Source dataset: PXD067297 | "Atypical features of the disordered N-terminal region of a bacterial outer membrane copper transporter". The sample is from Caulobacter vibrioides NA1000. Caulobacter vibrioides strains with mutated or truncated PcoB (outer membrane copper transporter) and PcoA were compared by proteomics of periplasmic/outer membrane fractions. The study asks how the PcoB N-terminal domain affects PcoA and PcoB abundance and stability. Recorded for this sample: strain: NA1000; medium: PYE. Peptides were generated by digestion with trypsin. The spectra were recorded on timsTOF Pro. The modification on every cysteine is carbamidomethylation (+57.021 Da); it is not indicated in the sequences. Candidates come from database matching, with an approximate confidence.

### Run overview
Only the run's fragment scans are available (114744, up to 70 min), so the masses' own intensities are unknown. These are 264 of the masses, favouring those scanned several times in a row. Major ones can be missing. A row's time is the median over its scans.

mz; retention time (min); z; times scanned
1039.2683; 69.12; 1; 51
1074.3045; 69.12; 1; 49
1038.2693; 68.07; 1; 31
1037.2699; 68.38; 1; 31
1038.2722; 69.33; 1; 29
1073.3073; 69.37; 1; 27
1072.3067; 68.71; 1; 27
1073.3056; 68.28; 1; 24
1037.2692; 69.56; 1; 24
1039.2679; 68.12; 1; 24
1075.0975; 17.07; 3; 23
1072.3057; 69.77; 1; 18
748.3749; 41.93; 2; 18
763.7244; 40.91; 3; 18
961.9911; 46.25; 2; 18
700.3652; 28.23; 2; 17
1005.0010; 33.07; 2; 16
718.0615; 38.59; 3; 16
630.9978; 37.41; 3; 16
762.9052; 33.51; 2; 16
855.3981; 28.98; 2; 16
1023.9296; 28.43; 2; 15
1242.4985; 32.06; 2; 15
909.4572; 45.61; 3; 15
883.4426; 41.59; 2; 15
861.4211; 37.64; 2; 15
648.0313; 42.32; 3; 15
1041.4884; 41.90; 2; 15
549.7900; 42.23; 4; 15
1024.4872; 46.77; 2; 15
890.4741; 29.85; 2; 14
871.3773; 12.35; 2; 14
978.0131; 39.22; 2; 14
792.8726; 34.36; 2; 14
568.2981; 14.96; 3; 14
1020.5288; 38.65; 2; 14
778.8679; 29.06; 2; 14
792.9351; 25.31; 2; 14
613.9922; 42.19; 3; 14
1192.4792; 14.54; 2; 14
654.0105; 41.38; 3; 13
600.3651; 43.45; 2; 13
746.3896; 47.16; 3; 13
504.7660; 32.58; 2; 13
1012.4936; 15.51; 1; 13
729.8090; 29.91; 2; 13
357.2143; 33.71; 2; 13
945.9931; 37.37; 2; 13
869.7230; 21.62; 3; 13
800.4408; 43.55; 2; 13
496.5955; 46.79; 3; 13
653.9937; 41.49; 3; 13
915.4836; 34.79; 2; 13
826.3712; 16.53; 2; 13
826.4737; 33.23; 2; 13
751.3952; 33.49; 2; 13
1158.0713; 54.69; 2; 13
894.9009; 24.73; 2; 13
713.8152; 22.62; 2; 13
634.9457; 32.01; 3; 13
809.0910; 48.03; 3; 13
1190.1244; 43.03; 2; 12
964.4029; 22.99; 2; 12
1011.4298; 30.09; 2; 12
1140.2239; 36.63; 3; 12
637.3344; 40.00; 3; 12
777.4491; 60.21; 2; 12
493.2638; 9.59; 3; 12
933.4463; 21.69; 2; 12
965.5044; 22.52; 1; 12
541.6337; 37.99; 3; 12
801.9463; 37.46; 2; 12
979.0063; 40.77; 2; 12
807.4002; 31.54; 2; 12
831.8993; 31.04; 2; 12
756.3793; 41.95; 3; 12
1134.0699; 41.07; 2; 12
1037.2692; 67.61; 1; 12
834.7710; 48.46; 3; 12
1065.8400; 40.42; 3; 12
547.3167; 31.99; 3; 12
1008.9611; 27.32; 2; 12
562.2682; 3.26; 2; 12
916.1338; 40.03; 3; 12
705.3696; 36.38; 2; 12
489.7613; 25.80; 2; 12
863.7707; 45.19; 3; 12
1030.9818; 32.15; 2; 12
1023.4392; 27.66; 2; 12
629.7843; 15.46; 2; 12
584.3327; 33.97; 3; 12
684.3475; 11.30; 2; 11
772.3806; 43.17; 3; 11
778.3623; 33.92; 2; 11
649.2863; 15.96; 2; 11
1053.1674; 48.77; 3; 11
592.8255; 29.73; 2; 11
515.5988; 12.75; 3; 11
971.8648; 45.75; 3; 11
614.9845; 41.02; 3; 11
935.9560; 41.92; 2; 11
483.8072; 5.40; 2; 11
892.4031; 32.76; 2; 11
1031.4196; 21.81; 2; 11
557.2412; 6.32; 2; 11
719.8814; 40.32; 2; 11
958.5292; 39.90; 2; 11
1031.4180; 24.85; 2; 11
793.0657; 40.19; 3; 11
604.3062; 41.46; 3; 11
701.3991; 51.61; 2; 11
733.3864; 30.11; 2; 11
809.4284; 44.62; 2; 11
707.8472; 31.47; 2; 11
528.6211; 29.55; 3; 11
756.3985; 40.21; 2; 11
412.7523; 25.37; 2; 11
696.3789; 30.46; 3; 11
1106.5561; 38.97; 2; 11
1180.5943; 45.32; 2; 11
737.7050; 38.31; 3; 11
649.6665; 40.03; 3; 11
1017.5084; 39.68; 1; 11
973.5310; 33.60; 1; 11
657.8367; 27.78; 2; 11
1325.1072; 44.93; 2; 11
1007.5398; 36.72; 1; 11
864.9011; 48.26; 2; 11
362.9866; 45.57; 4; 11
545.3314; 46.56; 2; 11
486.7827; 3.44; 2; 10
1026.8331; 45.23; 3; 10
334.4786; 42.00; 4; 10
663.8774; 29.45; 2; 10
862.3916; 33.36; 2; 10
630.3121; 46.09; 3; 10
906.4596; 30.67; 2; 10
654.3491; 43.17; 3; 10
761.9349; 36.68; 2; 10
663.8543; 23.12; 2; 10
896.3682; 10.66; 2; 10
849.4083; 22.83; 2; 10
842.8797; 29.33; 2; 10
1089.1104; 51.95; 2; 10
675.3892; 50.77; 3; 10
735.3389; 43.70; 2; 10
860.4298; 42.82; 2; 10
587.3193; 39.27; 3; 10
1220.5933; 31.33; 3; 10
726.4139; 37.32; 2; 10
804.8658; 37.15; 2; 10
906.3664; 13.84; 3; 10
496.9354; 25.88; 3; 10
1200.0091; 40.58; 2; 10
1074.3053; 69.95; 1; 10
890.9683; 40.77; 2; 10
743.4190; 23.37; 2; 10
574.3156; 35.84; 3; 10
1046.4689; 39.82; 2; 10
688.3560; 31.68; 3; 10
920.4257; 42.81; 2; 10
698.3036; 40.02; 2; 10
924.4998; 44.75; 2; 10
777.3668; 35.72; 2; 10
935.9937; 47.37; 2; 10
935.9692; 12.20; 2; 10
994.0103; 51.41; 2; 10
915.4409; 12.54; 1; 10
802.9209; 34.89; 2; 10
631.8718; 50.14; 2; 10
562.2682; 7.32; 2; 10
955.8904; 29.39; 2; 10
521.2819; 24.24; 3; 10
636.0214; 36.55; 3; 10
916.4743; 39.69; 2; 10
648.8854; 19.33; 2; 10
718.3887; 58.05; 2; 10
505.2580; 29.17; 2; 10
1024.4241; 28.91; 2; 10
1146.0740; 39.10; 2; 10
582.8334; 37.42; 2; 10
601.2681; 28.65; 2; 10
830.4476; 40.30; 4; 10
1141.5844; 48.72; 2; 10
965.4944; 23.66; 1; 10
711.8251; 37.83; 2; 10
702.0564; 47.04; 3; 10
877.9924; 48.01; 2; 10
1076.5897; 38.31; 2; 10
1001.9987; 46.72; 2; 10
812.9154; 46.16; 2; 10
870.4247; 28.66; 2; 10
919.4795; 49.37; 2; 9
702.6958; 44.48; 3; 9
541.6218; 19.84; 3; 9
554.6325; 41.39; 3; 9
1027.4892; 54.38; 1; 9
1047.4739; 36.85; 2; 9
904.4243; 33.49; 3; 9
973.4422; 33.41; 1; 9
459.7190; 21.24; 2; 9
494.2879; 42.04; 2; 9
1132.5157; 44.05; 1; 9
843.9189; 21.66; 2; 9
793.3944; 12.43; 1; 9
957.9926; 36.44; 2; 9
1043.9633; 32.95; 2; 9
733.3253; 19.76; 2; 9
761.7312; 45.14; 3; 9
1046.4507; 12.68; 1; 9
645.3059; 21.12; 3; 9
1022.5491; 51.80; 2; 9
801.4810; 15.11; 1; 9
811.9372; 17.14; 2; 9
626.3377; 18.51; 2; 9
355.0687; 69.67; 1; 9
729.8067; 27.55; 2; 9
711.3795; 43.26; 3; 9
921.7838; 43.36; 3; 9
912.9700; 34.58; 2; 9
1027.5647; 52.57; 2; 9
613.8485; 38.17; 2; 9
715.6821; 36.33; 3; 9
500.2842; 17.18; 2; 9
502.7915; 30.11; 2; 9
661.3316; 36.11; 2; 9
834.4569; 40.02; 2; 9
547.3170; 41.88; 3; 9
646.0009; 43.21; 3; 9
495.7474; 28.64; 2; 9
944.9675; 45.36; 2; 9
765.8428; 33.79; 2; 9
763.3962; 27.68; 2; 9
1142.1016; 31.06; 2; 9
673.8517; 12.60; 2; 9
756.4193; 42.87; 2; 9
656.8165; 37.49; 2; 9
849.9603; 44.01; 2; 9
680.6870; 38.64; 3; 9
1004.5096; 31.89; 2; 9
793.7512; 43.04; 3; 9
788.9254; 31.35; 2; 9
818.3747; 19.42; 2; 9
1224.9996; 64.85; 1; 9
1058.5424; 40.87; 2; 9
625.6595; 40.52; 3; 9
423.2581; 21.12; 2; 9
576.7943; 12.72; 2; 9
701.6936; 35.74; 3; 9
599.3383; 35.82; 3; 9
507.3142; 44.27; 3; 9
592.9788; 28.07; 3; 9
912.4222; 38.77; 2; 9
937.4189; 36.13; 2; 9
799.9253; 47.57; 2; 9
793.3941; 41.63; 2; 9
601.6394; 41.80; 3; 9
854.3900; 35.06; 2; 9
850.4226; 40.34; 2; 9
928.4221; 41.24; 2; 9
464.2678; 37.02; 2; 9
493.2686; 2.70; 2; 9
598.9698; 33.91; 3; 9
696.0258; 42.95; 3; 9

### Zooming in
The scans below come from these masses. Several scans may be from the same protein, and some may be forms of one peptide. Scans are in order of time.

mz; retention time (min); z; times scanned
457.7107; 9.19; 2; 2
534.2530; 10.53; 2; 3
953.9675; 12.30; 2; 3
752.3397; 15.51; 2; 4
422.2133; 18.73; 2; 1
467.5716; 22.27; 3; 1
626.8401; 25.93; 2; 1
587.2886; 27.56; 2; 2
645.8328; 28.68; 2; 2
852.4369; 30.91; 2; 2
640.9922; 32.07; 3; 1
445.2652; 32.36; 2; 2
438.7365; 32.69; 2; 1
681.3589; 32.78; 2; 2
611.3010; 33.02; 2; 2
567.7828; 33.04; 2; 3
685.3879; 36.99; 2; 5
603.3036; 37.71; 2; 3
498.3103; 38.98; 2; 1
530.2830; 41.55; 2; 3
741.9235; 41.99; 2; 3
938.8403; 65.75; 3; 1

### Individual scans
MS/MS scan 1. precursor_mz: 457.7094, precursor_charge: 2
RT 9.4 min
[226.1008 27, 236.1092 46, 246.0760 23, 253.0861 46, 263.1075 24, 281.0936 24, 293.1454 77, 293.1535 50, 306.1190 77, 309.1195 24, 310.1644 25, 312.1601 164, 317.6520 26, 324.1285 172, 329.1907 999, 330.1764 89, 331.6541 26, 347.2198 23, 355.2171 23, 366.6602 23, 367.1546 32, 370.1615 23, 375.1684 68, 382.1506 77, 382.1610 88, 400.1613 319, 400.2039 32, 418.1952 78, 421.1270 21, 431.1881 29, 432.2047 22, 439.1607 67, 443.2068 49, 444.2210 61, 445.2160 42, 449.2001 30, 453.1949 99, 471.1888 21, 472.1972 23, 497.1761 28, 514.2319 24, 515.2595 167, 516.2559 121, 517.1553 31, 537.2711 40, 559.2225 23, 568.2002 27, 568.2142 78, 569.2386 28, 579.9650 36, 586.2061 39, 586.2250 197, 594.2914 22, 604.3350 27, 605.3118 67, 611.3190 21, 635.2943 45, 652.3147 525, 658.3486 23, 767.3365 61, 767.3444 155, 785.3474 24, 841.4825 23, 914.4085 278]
Matched peaks: b2 at 263.11 | y6-H2O²⁺ at 317.65 | int DHA at 324.13 | y3 at 329.19 | y7-H2O²⁺ at 375.17 | b3-H2O at 382.15 | b3 at 400.16 | int DHAD at 439.16 | y4 at 444.22 | precursor-NH3²⁺ at 449.20 | b4-H2O at 453.19 | y5 at 515.26 | b5-H2O at 568.21 | b5 at 586.23 | y6-NH3 at 635.29 | y6 at 652.31 | y7 at 767.34 | precursor at 914.41
Possible sequences:
- FDHADPGR (confidence 99%)

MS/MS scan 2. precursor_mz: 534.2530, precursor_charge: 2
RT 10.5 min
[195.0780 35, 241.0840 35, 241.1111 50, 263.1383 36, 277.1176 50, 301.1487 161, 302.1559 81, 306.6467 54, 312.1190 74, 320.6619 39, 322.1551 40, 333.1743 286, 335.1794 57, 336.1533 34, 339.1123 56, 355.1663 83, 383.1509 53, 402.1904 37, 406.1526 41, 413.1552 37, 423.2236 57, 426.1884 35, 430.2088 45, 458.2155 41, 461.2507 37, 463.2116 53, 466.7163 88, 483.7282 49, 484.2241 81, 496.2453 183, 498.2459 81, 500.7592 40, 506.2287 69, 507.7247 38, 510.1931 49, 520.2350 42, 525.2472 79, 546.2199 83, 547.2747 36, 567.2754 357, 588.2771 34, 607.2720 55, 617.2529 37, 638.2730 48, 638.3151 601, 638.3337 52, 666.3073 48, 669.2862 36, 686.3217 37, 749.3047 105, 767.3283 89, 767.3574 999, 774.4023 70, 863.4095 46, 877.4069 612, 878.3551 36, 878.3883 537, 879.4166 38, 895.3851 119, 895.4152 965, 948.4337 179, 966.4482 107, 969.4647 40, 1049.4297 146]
Matched peaks: b3 at 301.15 | y3 at 333.17 | y9²⁺ at 483.73 | y4 at 496.25 | precursor-H2O²⁺ at 525.25 | y5 at 567.28 | y6 at 638.32 | y7 at 767.36 | y8-H2O at 877.41 | y8-NH3 at 878.39 | y8 at 895.42 | y9-H2O at 948.43 | y9 at 966.45
Possible sequences:
- TAQEAAYADK (confidence 99%)

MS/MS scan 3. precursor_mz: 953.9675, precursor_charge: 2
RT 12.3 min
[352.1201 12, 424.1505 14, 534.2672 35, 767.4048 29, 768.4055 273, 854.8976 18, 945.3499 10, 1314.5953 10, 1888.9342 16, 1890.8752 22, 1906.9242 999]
Matched peaks: y16²⁺ at 854.90 | y12 at 1314.60 | precursor at 1906.92
Possible sequences:
- VVVTGHTDTSGSDAYNRK (confidence 60%)
- anything else (confidence 40%)

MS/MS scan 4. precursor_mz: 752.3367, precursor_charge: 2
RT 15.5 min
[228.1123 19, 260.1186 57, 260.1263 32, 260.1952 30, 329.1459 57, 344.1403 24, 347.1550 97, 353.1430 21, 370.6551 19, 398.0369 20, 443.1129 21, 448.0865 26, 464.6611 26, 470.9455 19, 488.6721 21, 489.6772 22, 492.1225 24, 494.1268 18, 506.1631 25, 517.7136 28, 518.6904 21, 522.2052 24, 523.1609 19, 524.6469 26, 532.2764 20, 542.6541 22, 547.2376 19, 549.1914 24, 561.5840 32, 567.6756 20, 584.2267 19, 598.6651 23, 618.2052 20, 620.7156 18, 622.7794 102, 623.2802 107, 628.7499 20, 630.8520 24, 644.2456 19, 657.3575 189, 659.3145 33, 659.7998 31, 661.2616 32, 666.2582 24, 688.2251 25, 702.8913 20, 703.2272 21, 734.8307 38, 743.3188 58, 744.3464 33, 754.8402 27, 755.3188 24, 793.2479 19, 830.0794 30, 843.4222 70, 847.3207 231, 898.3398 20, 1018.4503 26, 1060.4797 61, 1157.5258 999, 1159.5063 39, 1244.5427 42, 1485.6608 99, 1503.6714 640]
Matched peaks: b3 at 260.13 | y2 at 260.20 | b4-H2O at 329.15 | b4 at 347.16 | y12²⁺ at 622.78 | y12²⁺ isotope at 623.28 | y6 at 657.36 | b7 at 661.26 | y8 at 843.42 | b9 at 847.32 | y10 at 1060.48 | y11 at 1157.53 | y12 at 1244.54 | precursor at 1503.67
Possible sequences:
- TSASPGCGEPNGELK (confidence 90%)

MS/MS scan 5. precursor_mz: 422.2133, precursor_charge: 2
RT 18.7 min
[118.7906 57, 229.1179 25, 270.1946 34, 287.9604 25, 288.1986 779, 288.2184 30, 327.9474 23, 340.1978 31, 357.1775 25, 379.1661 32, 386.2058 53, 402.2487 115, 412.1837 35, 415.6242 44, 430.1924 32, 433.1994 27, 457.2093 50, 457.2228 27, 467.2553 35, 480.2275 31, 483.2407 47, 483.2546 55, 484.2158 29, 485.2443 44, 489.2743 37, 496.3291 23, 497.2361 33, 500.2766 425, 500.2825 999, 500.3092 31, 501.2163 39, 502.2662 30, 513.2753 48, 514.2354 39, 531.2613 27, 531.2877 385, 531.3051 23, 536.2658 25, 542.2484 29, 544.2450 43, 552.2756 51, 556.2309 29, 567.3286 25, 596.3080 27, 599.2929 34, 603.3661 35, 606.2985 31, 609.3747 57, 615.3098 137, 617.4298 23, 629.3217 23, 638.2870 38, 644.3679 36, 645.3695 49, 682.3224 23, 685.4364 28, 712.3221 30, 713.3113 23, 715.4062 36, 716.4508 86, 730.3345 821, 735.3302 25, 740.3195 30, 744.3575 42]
Matched peaks: b2 at 229.12 | y2-H2O at 270.19 | y2 at 288.20 | y3-NH3 at 386.21 | y4-NH3 at 483.25 | y4 at 500.28 | b5 at 556.23 | y5 at 615.31 | y6-H2O at 712.32 | y6-NH3 at 713.31 | y6 at 730.33
Possible sequences:
- LDDPDLR (confidence 95%)

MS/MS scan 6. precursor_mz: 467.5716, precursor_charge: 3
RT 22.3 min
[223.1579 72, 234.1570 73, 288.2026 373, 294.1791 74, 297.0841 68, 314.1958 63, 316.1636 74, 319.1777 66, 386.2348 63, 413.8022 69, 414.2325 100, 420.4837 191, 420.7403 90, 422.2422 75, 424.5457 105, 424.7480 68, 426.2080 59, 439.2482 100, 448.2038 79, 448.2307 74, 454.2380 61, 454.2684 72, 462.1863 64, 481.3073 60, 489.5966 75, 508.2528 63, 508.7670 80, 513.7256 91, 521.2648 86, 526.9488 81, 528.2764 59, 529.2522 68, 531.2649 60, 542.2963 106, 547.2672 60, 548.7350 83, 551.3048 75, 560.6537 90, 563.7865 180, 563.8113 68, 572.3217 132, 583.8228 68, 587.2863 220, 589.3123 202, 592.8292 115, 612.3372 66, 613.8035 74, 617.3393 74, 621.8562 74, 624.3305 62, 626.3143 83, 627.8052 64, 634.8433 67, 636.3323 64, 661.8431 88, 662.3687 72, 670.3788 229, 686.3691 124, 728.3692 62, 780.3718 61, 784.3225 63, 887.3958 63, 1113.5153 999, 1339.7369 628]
Matched peaks: y2 at 288.20 | b4-H2O at 426.21 | y8-NH3²⁺ at 521.26 | y9²⁺ at 587.29 | y4 at 589.31 | b10²⁺ at 613.80 | y5 at 686.37 | b9 at 1113.52
Possible sequences:
- ARDTDRPWDLR (confidence 98%)

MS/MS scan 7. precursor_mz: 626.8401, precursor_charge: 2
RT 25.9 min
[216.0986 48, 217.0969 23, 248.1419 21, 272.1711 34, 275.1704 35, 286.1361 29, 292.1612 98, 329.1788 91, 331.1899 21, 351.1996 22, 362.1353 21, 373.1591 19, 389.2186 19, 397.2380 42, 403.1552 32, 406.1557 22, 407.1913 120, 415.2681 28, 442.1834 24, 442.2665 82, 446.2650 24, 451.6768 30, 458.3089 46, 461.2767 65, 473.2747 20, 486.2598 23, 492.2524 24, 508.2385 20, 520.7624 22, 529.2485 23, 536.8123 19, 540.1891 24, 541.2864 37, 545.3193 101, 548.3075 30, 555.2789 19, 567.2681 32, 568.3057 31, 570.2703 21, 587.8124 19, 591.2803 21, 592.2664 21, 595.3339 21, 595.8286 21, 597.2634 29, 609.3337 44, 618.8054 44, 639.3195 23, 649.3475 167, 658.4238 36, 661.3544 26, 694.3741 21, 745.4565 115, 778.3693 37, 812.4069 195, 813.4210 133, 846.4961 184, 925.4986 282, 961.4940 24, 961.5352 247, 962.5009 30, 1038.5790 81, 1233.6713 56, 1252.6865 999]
Matched peaks: b2 at 292.16 | b3 at 407.19 | y4 at 458.31 | b4 at 508.24 | y10²⁺ at 545.32 | y6 at 658.42 | y7 at 745.46 | b7-NH3 at 778.37 | y8 at 846.50 | y9 at 961.54 | precursor at 1252.69
Possible sequences:
- YKDTSVTLGLR (confidence 90%)

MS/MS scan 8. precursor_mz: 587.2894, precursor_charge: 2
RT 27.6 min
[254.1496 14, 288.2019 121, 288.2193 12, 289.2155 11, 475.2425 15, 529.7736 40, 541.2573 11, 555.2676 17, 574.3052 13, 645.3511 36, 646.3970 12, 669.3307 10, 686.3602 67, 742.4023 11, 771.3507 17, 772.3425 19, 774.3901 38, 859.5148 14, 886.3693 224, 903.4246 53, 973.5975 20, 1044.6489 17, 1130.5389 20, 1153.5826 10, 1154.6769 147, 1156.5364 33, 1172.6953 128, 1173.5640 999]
Compared with scan 6, this peptide measures about 227.13 Da lighter. The peaks in common include that scan's y2 and y5. Shifted by that mass: scan 6's b9 to 886.37 (b7 here).
Matched peaks: y2 at 288.20 | y8²⁺ at 529.77 | int DRPW at 555.27 | y5-NH3 at 669.33 | y5 at 686.36 | b6 at 771.35 | b7 at 886.37 | precursor at 1173.56
Possible sequences:
- DTDRPWDLR (confidence 90%)

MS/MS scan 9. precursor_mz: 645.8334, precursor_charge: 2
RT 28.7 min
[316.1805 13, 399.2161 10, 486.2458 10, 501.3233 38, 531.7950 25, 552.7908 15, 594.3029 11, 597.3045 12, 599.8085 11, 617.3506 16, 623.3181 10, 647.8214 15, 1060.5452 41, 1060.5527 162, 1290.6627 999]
Matched peaks: y4 at 501.32 | y9 at 1060.55 | precursor at 1290.66
Possible sequences:
- VMPAFEDAVRR (confidence 60%)
- anything else (confidence 40%)

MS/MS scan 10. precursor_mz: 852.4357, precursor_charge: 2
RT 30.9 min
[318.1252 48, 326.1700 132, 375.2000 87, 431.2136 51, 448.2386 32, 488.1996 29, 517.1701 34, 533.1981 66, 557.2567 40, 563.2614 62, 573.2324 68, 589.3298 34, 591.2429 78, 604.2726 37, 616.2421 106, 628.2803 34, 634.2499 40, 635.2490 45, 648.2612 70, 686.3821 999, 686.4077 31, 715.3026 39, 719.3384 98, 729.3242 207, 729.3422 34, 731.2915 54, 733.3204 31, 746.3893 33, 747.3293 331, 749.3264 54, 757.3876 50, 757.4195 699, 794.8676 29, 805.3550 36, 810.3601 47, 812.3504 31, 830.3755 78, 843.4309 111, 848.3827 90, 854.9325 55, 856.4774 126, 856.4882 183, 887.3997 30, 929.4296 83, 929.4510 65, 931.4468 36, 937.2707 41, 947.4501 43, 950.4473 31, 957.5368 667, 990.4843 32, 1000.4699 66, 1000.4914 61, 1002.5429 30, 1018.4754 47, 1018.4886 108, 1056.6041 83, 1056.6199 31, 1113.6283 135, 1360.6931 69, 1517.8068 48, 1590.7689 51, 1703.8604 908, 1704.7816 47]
Matched peaks: b3-H2O at 326.17 | y3 at 375.20 | b4 at 431.21 | b5-H2O at 573.23 | y5 at 589.33 | b5 at 591.24 | b6 at 648.26 | y6 at 686.38 | a7 at 719.34 | b7-H2O at 729.32 | b7 at 747.33 | y7 at 757.42 | b8-H2O at 830.38 | precursor-H2O²⁺ at 843.43 | b8 at 848.38 | y8 at 856.49 | b9-H2O at 929.43 | b9 at 947.45 | y9 at 957.54 | b10-H2O at 1000.47 | b10 at 1018.49 | y10 at 1056.60 | y11 at 1113.63 | y13 at 1360.69 | y15 at 1590.77 | precursor at 1703.86
Possible sequences:
- LTESCGVTVAPTIEAR (confidence 99%)

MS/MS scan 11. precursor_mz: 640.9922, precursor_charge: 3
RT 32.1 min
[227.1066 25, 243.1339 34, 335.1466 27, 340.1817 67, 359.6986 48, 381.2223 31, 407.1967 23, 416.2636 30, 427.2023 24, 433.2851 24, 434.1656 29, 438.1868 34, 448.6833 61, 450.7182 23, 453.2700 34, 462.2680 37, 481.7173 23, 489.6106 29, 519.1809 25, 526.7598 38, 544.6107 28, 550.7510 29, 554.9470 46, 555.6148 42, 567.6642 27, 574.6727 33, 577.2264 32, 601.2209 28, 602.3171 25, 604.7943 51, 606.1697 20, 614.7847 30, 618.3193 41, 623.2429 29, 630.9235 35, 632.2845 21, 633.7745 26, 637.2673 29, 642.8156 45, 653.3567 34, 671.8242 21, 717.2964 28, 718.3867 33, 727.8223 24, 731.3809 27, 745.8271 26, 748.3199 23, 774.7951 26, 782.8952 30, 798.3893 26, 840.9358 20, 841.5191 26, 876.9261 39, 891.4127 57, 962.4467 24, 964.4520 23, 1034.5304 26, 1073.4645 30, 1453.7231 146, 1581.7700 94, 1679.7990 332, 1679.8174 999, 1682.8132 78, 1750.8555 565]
Matched peaks: int EL at 243.13 | y4 at 416.26 | int PELI at 453.27 | y9²⁺ at 481.72 | y6 at 602.32 | int PELIQH at 718.39 | y7 at 731.38 | y14-H2O²⁺ at 782.90 | y8 at 891.41 | y9 at 962.45 | y13 at 1453.72 | y15 at 1679.82 | y16 at 1750.86
Possible sequences:
- AVAPELIQHACEGEGLAR (confidence 90%)

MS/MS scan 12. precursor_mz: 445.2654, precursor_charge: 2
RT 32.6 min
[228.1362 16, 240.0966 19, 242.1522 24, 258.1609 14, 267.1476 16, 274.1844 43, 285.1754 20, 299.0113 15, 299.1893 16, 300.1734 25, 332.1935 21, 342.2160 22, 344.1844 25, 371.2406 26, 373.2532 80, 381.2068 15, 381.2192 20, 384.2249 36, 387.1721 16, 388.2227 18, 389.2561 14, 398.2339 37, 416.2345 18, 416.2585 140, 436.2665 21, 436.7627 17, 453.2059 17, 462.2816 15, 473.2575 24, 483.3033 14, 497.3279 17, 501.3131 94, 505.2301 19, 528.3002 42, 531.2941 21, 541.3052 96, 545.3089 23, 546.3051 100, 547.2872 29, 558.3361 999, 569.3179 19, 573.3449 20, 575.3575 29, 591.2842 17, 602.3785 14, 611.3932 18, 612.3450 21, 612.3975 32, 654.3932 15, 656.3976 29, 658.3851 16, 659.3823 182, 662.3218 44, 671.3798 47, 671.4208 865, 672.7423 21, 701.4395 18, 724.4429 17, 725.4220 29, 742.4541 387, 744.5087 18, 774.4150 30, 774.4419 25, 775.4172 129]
Matched peaks: y2 at 274.18 | b3 at 332.19 | y3 at 373.25 | int GQVV at 384.22 | precursor-H2O²⁺ at 436.27 | y4-H2O at 483.30 | y4 at 501.31 | y5-NH3 at 541.31 | y5 at 558.34 | y6-NH3 at 654.39 | y6 at 671.42 | y7-NH3 at 725.42 | y7 at 742.45
Possible sequences:
- FAIGQVVR (confidence 99%)

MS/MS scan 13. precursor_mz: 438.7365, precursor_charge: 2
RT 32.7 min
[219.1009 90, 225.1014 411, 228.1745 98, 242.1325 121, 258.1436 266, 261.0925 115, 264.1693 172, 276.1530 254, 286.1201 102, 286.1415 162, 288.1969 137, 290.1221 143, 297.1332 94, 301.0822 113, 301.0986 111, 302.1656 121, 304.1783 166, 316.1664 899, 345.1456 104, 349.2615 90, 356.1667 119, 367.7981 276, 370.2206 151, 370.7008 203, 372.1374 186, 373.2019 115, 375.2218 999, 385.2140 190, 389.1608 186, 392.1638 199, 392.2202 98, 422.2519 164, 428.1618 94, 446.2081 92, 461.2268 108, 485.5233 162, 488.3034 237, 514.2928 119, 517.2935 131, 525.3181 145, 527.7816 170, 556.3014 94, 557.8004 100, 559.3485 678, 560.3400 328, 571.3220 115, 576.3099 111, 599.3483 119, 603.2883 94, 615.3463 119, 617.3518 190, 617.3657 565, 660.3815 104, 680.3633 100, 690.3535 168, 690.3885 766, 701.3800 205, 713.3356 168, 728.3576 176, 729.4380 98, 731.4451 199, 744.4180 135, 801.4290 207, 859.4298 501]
Matched peaks: y2-H2O at 258.14 | y2 at 276.15 | int MAL at 316.17 | y3 at 375.22 | b3 at 389.16 | y4 at 488.30 | y5 at 559.35 | y6 at 690.39
Possible sequences:
- WMALVEK (confidence 99%)

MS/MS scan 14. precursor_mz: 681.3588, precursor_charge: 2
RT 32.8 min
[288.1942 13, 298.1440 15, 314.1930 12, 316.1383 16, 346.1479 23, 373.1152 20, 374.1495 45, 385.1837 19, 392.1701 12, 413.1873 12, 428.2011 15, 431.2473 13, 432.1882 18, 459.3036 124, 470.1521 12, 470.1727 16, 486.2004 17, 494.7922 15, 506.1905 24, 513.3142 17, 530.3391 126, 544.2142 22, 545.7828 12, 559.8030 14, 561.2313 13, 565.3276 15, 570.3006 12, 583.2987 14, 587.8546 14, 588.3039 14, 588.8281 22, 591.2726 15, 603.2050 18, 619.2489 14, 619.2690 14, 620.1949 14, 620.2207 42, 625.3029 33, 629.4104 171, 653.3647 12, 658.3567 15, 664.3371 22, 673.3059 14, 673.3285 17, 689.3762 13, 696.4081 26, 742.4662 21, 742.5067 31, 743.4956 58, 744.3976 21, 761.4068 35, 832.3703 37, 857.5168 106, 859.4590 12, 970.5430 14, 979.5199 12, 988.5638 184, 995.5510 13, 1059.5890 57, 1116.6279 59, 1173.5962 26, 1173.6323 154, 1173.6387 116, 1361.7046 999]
Matched peaks: b5 at 374.15 | y4 at 459.30 | y9²⁺ at 494.79 | y5-NH3 at 513.31 | y5 at 530.34 | b7 at 620.22 | y6 at 629.41 | y7 at 742.51 | b9 at 832.37 | y8 at 857.52 | y9-H2O at 970.54 | y9 at 988.56 | y10 at 1059.59 | y11 at 1116.63 | y12 at 1173.64 | precursor at 1361.70
Possible sequences:
- GMGGAMDLVAGVKR (confidence 99%)

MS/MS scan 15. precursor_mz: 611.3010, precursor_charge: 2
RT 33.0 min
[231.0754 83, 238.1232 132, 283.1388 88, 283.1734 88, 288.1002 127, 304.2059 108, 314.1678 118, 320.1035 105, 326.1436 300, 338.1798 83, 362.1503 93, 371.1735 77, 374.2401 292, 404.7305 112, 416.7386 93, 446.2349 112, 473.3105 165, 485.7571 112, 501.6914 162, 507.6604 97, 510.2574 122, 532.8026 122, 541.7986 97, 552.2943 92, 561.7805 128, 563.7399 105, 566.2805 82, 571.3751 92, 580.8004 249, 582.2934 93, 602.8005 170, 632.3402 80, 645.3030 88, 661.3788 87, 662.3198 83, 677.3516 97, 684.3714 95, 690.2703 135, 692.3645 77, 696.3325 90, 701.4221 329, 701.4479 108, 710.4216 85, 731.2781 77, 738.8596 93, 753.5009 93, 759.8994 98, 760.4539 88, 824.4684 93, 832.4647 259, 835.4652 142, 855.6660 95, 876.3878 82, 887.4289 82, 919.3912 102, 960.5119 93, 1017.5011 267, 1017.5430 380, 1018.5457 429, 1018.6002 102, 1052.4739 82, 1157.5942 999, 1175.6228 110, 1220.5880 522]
Matched peaks: y4 at 374.24 | y8²⁺ at 416.74 | y5 at 473.31 | precursor-NH3²⁺ at 602.80 | y7 at 701.42 | b8-H2O at 731.28 | y8 at 832.46 | b10 at 919.39 | y10 at 960.51 | y11 at 1017.54 | y11 isotope at 1018.55
Possible sequences:
- GM[Oxidation]GGAMDLVAGVK (confidence 99%)

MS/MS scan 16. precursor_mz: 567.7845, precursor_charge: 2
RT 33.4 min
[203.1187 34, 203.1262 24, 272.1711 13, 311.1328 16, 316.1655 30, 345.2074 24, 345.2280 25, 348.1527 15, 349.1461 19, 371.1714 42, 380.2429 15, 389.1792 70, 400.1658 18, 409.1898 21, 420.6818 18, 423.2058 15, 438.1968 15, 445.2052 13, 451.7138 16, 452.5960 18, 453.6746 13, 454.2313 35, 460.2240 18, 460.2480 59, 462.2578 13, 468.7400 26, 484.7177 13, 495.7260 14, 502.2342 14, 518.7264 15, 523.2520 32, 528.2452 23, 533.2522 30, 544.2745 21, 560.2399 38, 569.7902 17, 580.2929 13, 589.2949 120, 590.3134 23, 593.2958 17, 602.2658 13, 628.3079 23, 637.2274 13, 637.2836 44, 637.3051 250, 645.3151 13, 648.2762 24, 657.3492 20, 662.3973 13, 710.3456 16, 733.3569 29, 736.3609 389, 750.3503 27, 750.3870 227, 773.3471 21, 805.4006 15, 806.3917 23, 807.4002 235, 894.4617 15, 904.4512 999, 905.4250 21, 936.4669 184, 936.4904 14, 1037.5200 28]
Matched peaks: a2 at 203.12 | int PAF at 316.17 | y3 at 345.23 | int AFE at 348.15 | int PAFE at 445.21 | y4 at 460.25 | y5 at 589.29 | y6 at 736.36 | y7 at 807.40 | y8 at 904.45
Possible sequences:
- VMPAFEDAVR (confidence 99%)

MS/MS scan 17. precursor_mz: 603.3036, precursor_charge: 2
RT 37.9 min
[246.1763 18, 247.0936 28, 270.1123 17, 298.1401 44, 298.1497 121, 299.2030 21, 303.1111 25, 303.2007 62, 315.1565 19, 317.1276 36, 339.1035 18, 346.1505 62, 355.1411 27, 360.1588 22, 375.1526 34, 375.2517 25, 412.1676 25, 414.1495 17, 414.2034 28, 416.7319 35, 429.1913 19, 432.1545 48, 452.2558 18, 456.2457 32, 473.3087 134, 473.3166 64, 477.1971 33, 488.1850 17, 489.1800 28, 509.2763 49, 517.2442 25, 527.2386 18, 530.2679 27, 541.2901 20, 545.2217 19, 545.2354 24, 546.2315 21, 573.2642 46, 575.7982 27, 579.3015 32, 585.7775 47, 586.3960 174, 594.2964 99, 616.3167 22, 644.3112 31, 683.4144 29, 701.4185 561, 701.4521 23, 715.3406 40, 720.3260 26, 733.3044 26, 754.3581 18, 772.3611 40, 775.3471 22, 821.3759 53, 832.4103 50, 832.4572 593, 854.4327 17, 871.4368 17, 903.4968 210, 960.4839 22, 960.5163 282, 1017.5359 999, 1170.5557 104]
Compared with scan 15, the neutral mass is about 15.99 Da lighter. Shared peaks include scan 15's y5, y7, y8, y8²⁺, y10 and y11.
Matched peaks: b4 at 303.11 | y3 at 303.20 | int MGGA at 317.13 | int MDL at 360.16 | y8²⁺ at 416.73 | y9²⁺ at 452.26 | y5 at 473.31 | y11²⁺ at 509.28 | y6 at 586.40 | precursor-H2O²⁺ at 594.30 | y7-H2O at 683.41 | y7 at 701.42 | b8 at 733.30 | y8 at 832.46 | y9 at 903.50 | y10 at 960.52 | y11 at 1017.54
Possible sequences:
- GMGGAMDLVAGVK (confidence 99%)

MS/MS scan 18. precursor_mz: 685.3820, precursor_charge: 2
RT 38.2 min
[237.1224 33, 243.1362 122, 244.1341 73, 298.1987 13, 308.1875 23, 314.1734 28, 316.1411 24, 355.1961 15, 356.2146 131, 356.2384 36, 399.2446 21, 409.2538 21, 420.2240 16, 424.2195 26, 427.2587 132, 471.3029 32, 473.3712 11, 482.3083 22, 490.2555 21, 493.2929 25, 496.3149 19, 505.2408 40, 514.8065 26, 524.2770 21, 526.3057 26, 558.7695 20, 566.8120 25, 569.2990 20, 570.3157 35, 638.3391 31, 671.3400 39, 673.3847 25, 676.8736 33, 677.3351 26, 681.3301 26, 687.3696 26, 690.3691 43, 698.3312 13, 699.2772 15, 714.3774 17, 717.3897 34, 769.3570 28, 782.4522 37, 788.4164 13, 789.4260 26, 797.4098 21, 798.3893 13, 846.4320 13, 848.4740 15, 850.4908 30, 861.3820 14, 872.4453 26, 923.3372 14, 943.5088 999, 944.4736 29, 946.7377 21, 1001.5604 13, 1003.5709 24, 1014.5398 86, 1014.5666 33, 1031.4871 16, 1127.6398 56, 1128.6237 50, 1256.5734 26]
Matched peaks: b2 at 243.14 | int ELA at 314.17 | int PGVT at 355.20 | b3 at 356.21 | b4 at 427.26 | y4 at 490.26 | int PGVTVD at 569.30 | precursor-NH3²⁺ at 676.87 | y6 at 690.37 | y7 at 789.43 | y9 at 943.51 | y10 at 1014.54 | y11 at 1127.64
Possible sequences:
- IELAPGVTVDEVK (confidence 99%)

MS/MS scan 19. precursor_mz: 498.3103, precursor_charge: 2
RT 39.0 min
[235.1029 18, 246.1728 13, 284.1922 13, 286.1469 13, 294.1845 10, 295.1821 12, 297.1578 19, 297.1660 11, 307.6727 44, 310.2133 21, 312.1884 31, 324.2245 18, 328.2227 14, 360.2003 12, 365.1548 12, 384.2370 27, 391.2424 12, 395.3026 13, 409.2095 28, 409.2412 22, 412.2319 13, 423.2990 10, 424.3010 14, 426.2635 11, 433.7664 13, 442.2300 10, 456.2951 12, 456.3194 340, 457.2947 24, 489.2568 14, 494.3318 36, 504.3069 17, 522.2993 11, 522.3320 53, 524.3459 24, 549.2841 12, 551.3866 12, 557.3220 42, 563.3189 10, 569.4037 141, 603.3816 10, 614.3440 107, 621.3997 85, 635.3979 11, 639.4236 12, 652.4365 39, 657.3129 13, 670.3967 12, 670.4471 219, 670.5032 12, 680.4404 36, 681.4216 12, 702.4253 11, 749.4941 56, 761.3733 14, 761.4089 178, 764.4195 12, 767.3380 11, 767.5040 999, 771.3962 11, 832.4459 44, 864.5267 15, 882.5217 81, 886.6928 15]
Matched peaks: int PLV at 310.21 | b4-H2O at 409.21 | int LPLV at 423.30 | y4 at 456.32 | int PTLPL at 522.33 | y5 at 569.40 | int PTLPLV at 621.40 | y6-H2O at 652.44 | y6 at 670.45 | y7-H2O at 749.49 | y7 at 767.50 | y8-H2O at 864.53
Possible sequences:
- LDPTLPLVK (confidence 99%)
Another precursor seems to contribute: YAFGPVWR (2+, m/z 498.26): y4 at 557.32 | y5 at 614.34 | y6 at 761.41 | y7 at 832.45

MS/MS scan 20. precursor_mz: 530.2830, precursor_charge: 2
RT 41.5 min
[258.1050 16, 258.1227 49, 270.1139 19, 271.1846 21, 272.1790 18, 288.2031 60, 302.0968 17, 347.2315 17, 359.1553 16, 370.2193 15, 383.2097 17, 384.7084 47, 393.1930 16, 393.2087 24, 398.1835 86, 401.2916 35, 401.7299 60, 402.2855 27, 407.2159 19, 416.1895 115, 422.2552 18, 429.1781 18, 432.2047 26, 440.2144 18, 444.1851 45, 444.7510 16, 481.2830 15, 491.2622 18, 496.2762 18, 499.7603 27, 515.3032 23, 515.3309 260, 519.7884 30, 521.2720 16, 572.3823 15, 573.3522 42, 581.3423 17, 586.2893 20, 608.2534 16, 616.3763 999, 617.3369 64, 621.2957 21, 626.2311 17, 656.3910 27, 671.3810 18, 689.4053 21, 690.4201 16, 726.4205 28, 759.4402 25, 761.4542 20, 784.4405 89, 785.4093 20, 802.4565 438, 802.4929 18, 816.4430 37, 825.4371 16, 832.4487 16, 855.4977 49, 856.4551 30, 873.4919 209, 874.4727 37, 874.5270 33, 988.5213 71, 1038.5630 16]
Matched peaks: b3 at 258.11 | int AW at 258.12 | y2 at 288.20 | y3 at 401.29 | y6²⁺ at 401.73 | a4 at 416.19 | b4 at 444.19 | y4 at 515.33 | precursor-H2O²⁺ at 521.27 | y5 at 616.38 | y6-H2O at 784.44 | y6 at 802.46 | y7-NH3 at 856.46 | y7 at 873.49 | y8 at 988.52
Possible sequences:
- ADAWTNLLR (confidence 99%)

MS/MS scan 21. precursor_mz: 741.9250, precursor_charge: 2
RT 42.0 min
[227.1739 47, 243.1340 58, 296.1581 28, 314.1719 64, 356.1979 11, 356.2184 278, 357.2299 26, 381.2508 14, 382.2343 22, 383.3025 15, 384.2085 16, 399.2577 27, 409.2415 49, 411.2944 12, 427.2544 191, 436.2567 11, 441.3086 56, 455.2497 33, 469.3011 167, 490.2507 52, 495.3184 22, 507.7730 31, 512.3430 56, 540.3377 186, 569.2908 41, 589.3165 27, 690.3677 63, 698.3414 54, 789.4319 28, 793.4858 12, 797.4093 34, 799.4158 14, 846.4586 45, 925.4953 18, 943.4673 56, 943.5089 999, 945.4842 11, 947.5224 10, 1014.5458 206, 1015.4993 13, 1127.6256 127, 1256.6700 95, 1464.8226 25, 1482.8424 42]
Compared with scan 18, the neutral mass is about 113.09 Da heavier. Recurring here: scan 18's y4, y6, y7, y9, y10 and y11. Shifted by that mass: scan 18's b2 to 356.22 (b3 here), b3 to 469.30 (b4 here), b4 to 540.34 (b5 here).
Matched peaks: b2 at 227.17 | int IE at 243.13 | int ELA-H2O at 296.16 | int ELA at 314.17 | b3 at 356.22 | int IELA at 427.25 | a4 at 441.31 | b4 at 469.30 | y4 at 490.25 | y10²⁺ at 507.77 | a5 at 512.34 | b5 at 540.34 | int PGVTVD at 569.29 | y5 at 589.32 | y6 at 690.37 | y7 at 789.43 | b8 at 793.49 | y8 at 846.46 | y9-H2O at 925.50 | y9 at 943.51 | y10 at 1014.55 | y11 at 1127.63 | y12 at 1256.67 | precursor at 1482.84
Possible sequences:
- LIELAPGVTVDEVK (confidence 99%)

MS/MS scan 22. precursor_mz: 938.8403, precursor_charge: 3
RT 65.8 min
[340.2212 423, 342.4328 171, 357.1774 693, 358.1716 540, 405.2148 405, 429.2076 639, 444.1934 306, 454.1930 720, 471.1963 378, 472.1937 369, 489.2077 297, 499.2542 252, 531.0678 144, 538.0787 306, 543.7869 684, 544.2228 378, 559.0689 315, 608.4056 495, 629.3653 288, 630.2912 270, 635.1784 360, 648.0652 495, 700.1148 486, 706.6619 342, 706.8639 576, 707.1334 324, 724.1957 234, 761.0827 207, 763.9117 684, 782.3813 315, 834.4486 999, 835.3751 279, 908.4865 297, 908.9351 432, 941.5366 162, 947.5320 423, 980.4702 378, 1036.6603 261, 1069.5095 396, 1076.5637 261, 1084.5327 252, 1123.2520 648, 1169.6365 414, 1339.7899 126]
Matched peaks: b4-H2O at 471.20 | b4 at 489.21 | b7-H2O at 782.38 | y7 at 834.45 | y8 at 947.53 | y9 at 1076.56 | b11 at 1084.53
Possible sequences:
- QCSLPLTGAGVVDLLITELGVFEINR (confidence 60%)
- anything else (confidence 40%)

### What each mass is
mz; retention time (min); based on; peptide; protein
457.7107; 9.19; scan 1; FDHADPGR; lpxB
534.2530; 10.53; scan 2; TAQEAAYADK; Methylmalonyl-CoA mutase beta subunit (A0A0H3C946)
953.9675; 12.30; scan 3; VVVTGHTDTSGSDAYNRK (uncertain); Peptidoglycan-associated outer membrane lipoprotein (A0A0H3C7T2), if the peptide is right
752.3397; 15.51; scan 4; TSASPGCGEPNGELK; Peptidoglycan-associated outer membrane lipoprotein (A0A0H3C7T2)
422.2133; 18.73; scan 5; LDDPDLR; lpxB
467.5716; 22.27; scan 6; ARDTDRPWDLR; Methylmalonyl-CoA mutase beta subunit (A0A0H3C946)
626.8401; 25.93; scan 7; YKDTSVTLGLR; Peptidoglycan-associated outer membrane lipoprotein (A0A0H3C7T2)
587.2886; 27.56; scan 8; DTDRPWDLR; Methylmalonyl-CoA mutase beta subunit (A0A0H3C946)
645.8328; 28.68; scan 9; VMPAFEDAVRR (uncertain); lpxB, if the peptide is right
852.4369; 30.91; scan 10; LTESCGVTVAPTIEAR; Methylmalonyl-CoA mutase beta subunit (A0A0H3C946)
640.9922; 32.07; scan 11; AVAPELIQHACEGEGLAR; lpxB
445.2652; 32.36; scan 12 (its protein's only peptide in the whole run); FAIGQVVR; Heat shock protein HspQ (A0A0H3C803) (rests on one peptide)
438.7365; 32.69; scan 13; WMALVEK; Methylmalonyl-CoA mutase beta subunit (A0A0H3C946)
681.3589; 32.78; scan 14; GMGGAMDLVAGVKR; Succinyl-CoA:3-ketoacid-coenzyme A transferase subunit B (A0A0H3C682)
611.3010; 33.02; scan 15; GM[Oxidation]GGAMDLVAGVK; Succinyl-CoA:3-ketoacid-coenzyme A transferase subunit B (A0A0H3C682)
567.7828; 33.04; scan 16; VMPAFEDAVR; lpxB
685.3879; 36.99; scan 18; IELAPGVTVDEVK; Succinyl-CoA:3-ketoacid-coenzyme A transferase subunit B (A0A0H3C682)
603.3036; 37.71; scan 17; GMGGAMDLVAGVK; Succinyl-CoA:3-ketoacid-coenzyme A transferase subunit B (A0A0H3C682)
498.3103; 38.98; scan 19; LDPTLPLVK; lpxB
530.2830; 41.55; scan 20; ADAWTNLLR; Methylmalonyl-CoA mutase beta subunit (A0A0H3C946)
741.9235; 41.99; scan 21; LIELAPGVTVDEVK; Succinyl-CoA:3-ketoacid-coenzyme A transferase subunit B (A0A0H3C682)
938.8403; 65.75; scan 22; QCSLPLTGAGVVDLLITELGVFEINR (uncertain); Succinyl-CoA:3-ketoacid-coenzyme A transferase subunit B (A0A0H3C682), if the peptide is right

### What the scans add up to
- Scans 1, 5, 11, 16 and 19: 5 peptides of Lipid-A-disaccharide synthase (lpxB, A0A0H3C7X4). These scans cover residues 116-124, 178-185, 213-222, 326-343 and 349-355 of its 398 residues. Scan 9 may belong here too.
- Scans 2, 6, 8, 10, 13 and 20: 6 peptides of Methylmalonyl-CoA mutase beta subunit (CCNA_02458, A0A0H3C946). These scans cover residues 20-26, 65-75, 279-294, 303-311 and 415-424 of its 483 residues.
- Scans 4 and 7: 2 peptides of Peptidoglycan-associated outer membrane lipoprotein (CCNA_00784, A0A0H3C7T2). These scans cover residues 112-126 and 243-253 of its 407 residues. Scan 3 may belong here too.
- Scans 14, 15, 17, 18 and 21: 4 peptides of Succinyl-CoA:3-ketoacid-coenzyme A transferase subunit B (CCNA_00207, A0A0H3C682). These scans cover residues 125-138 and 189-202 of its 213 residues. Scan 22 may belong here too.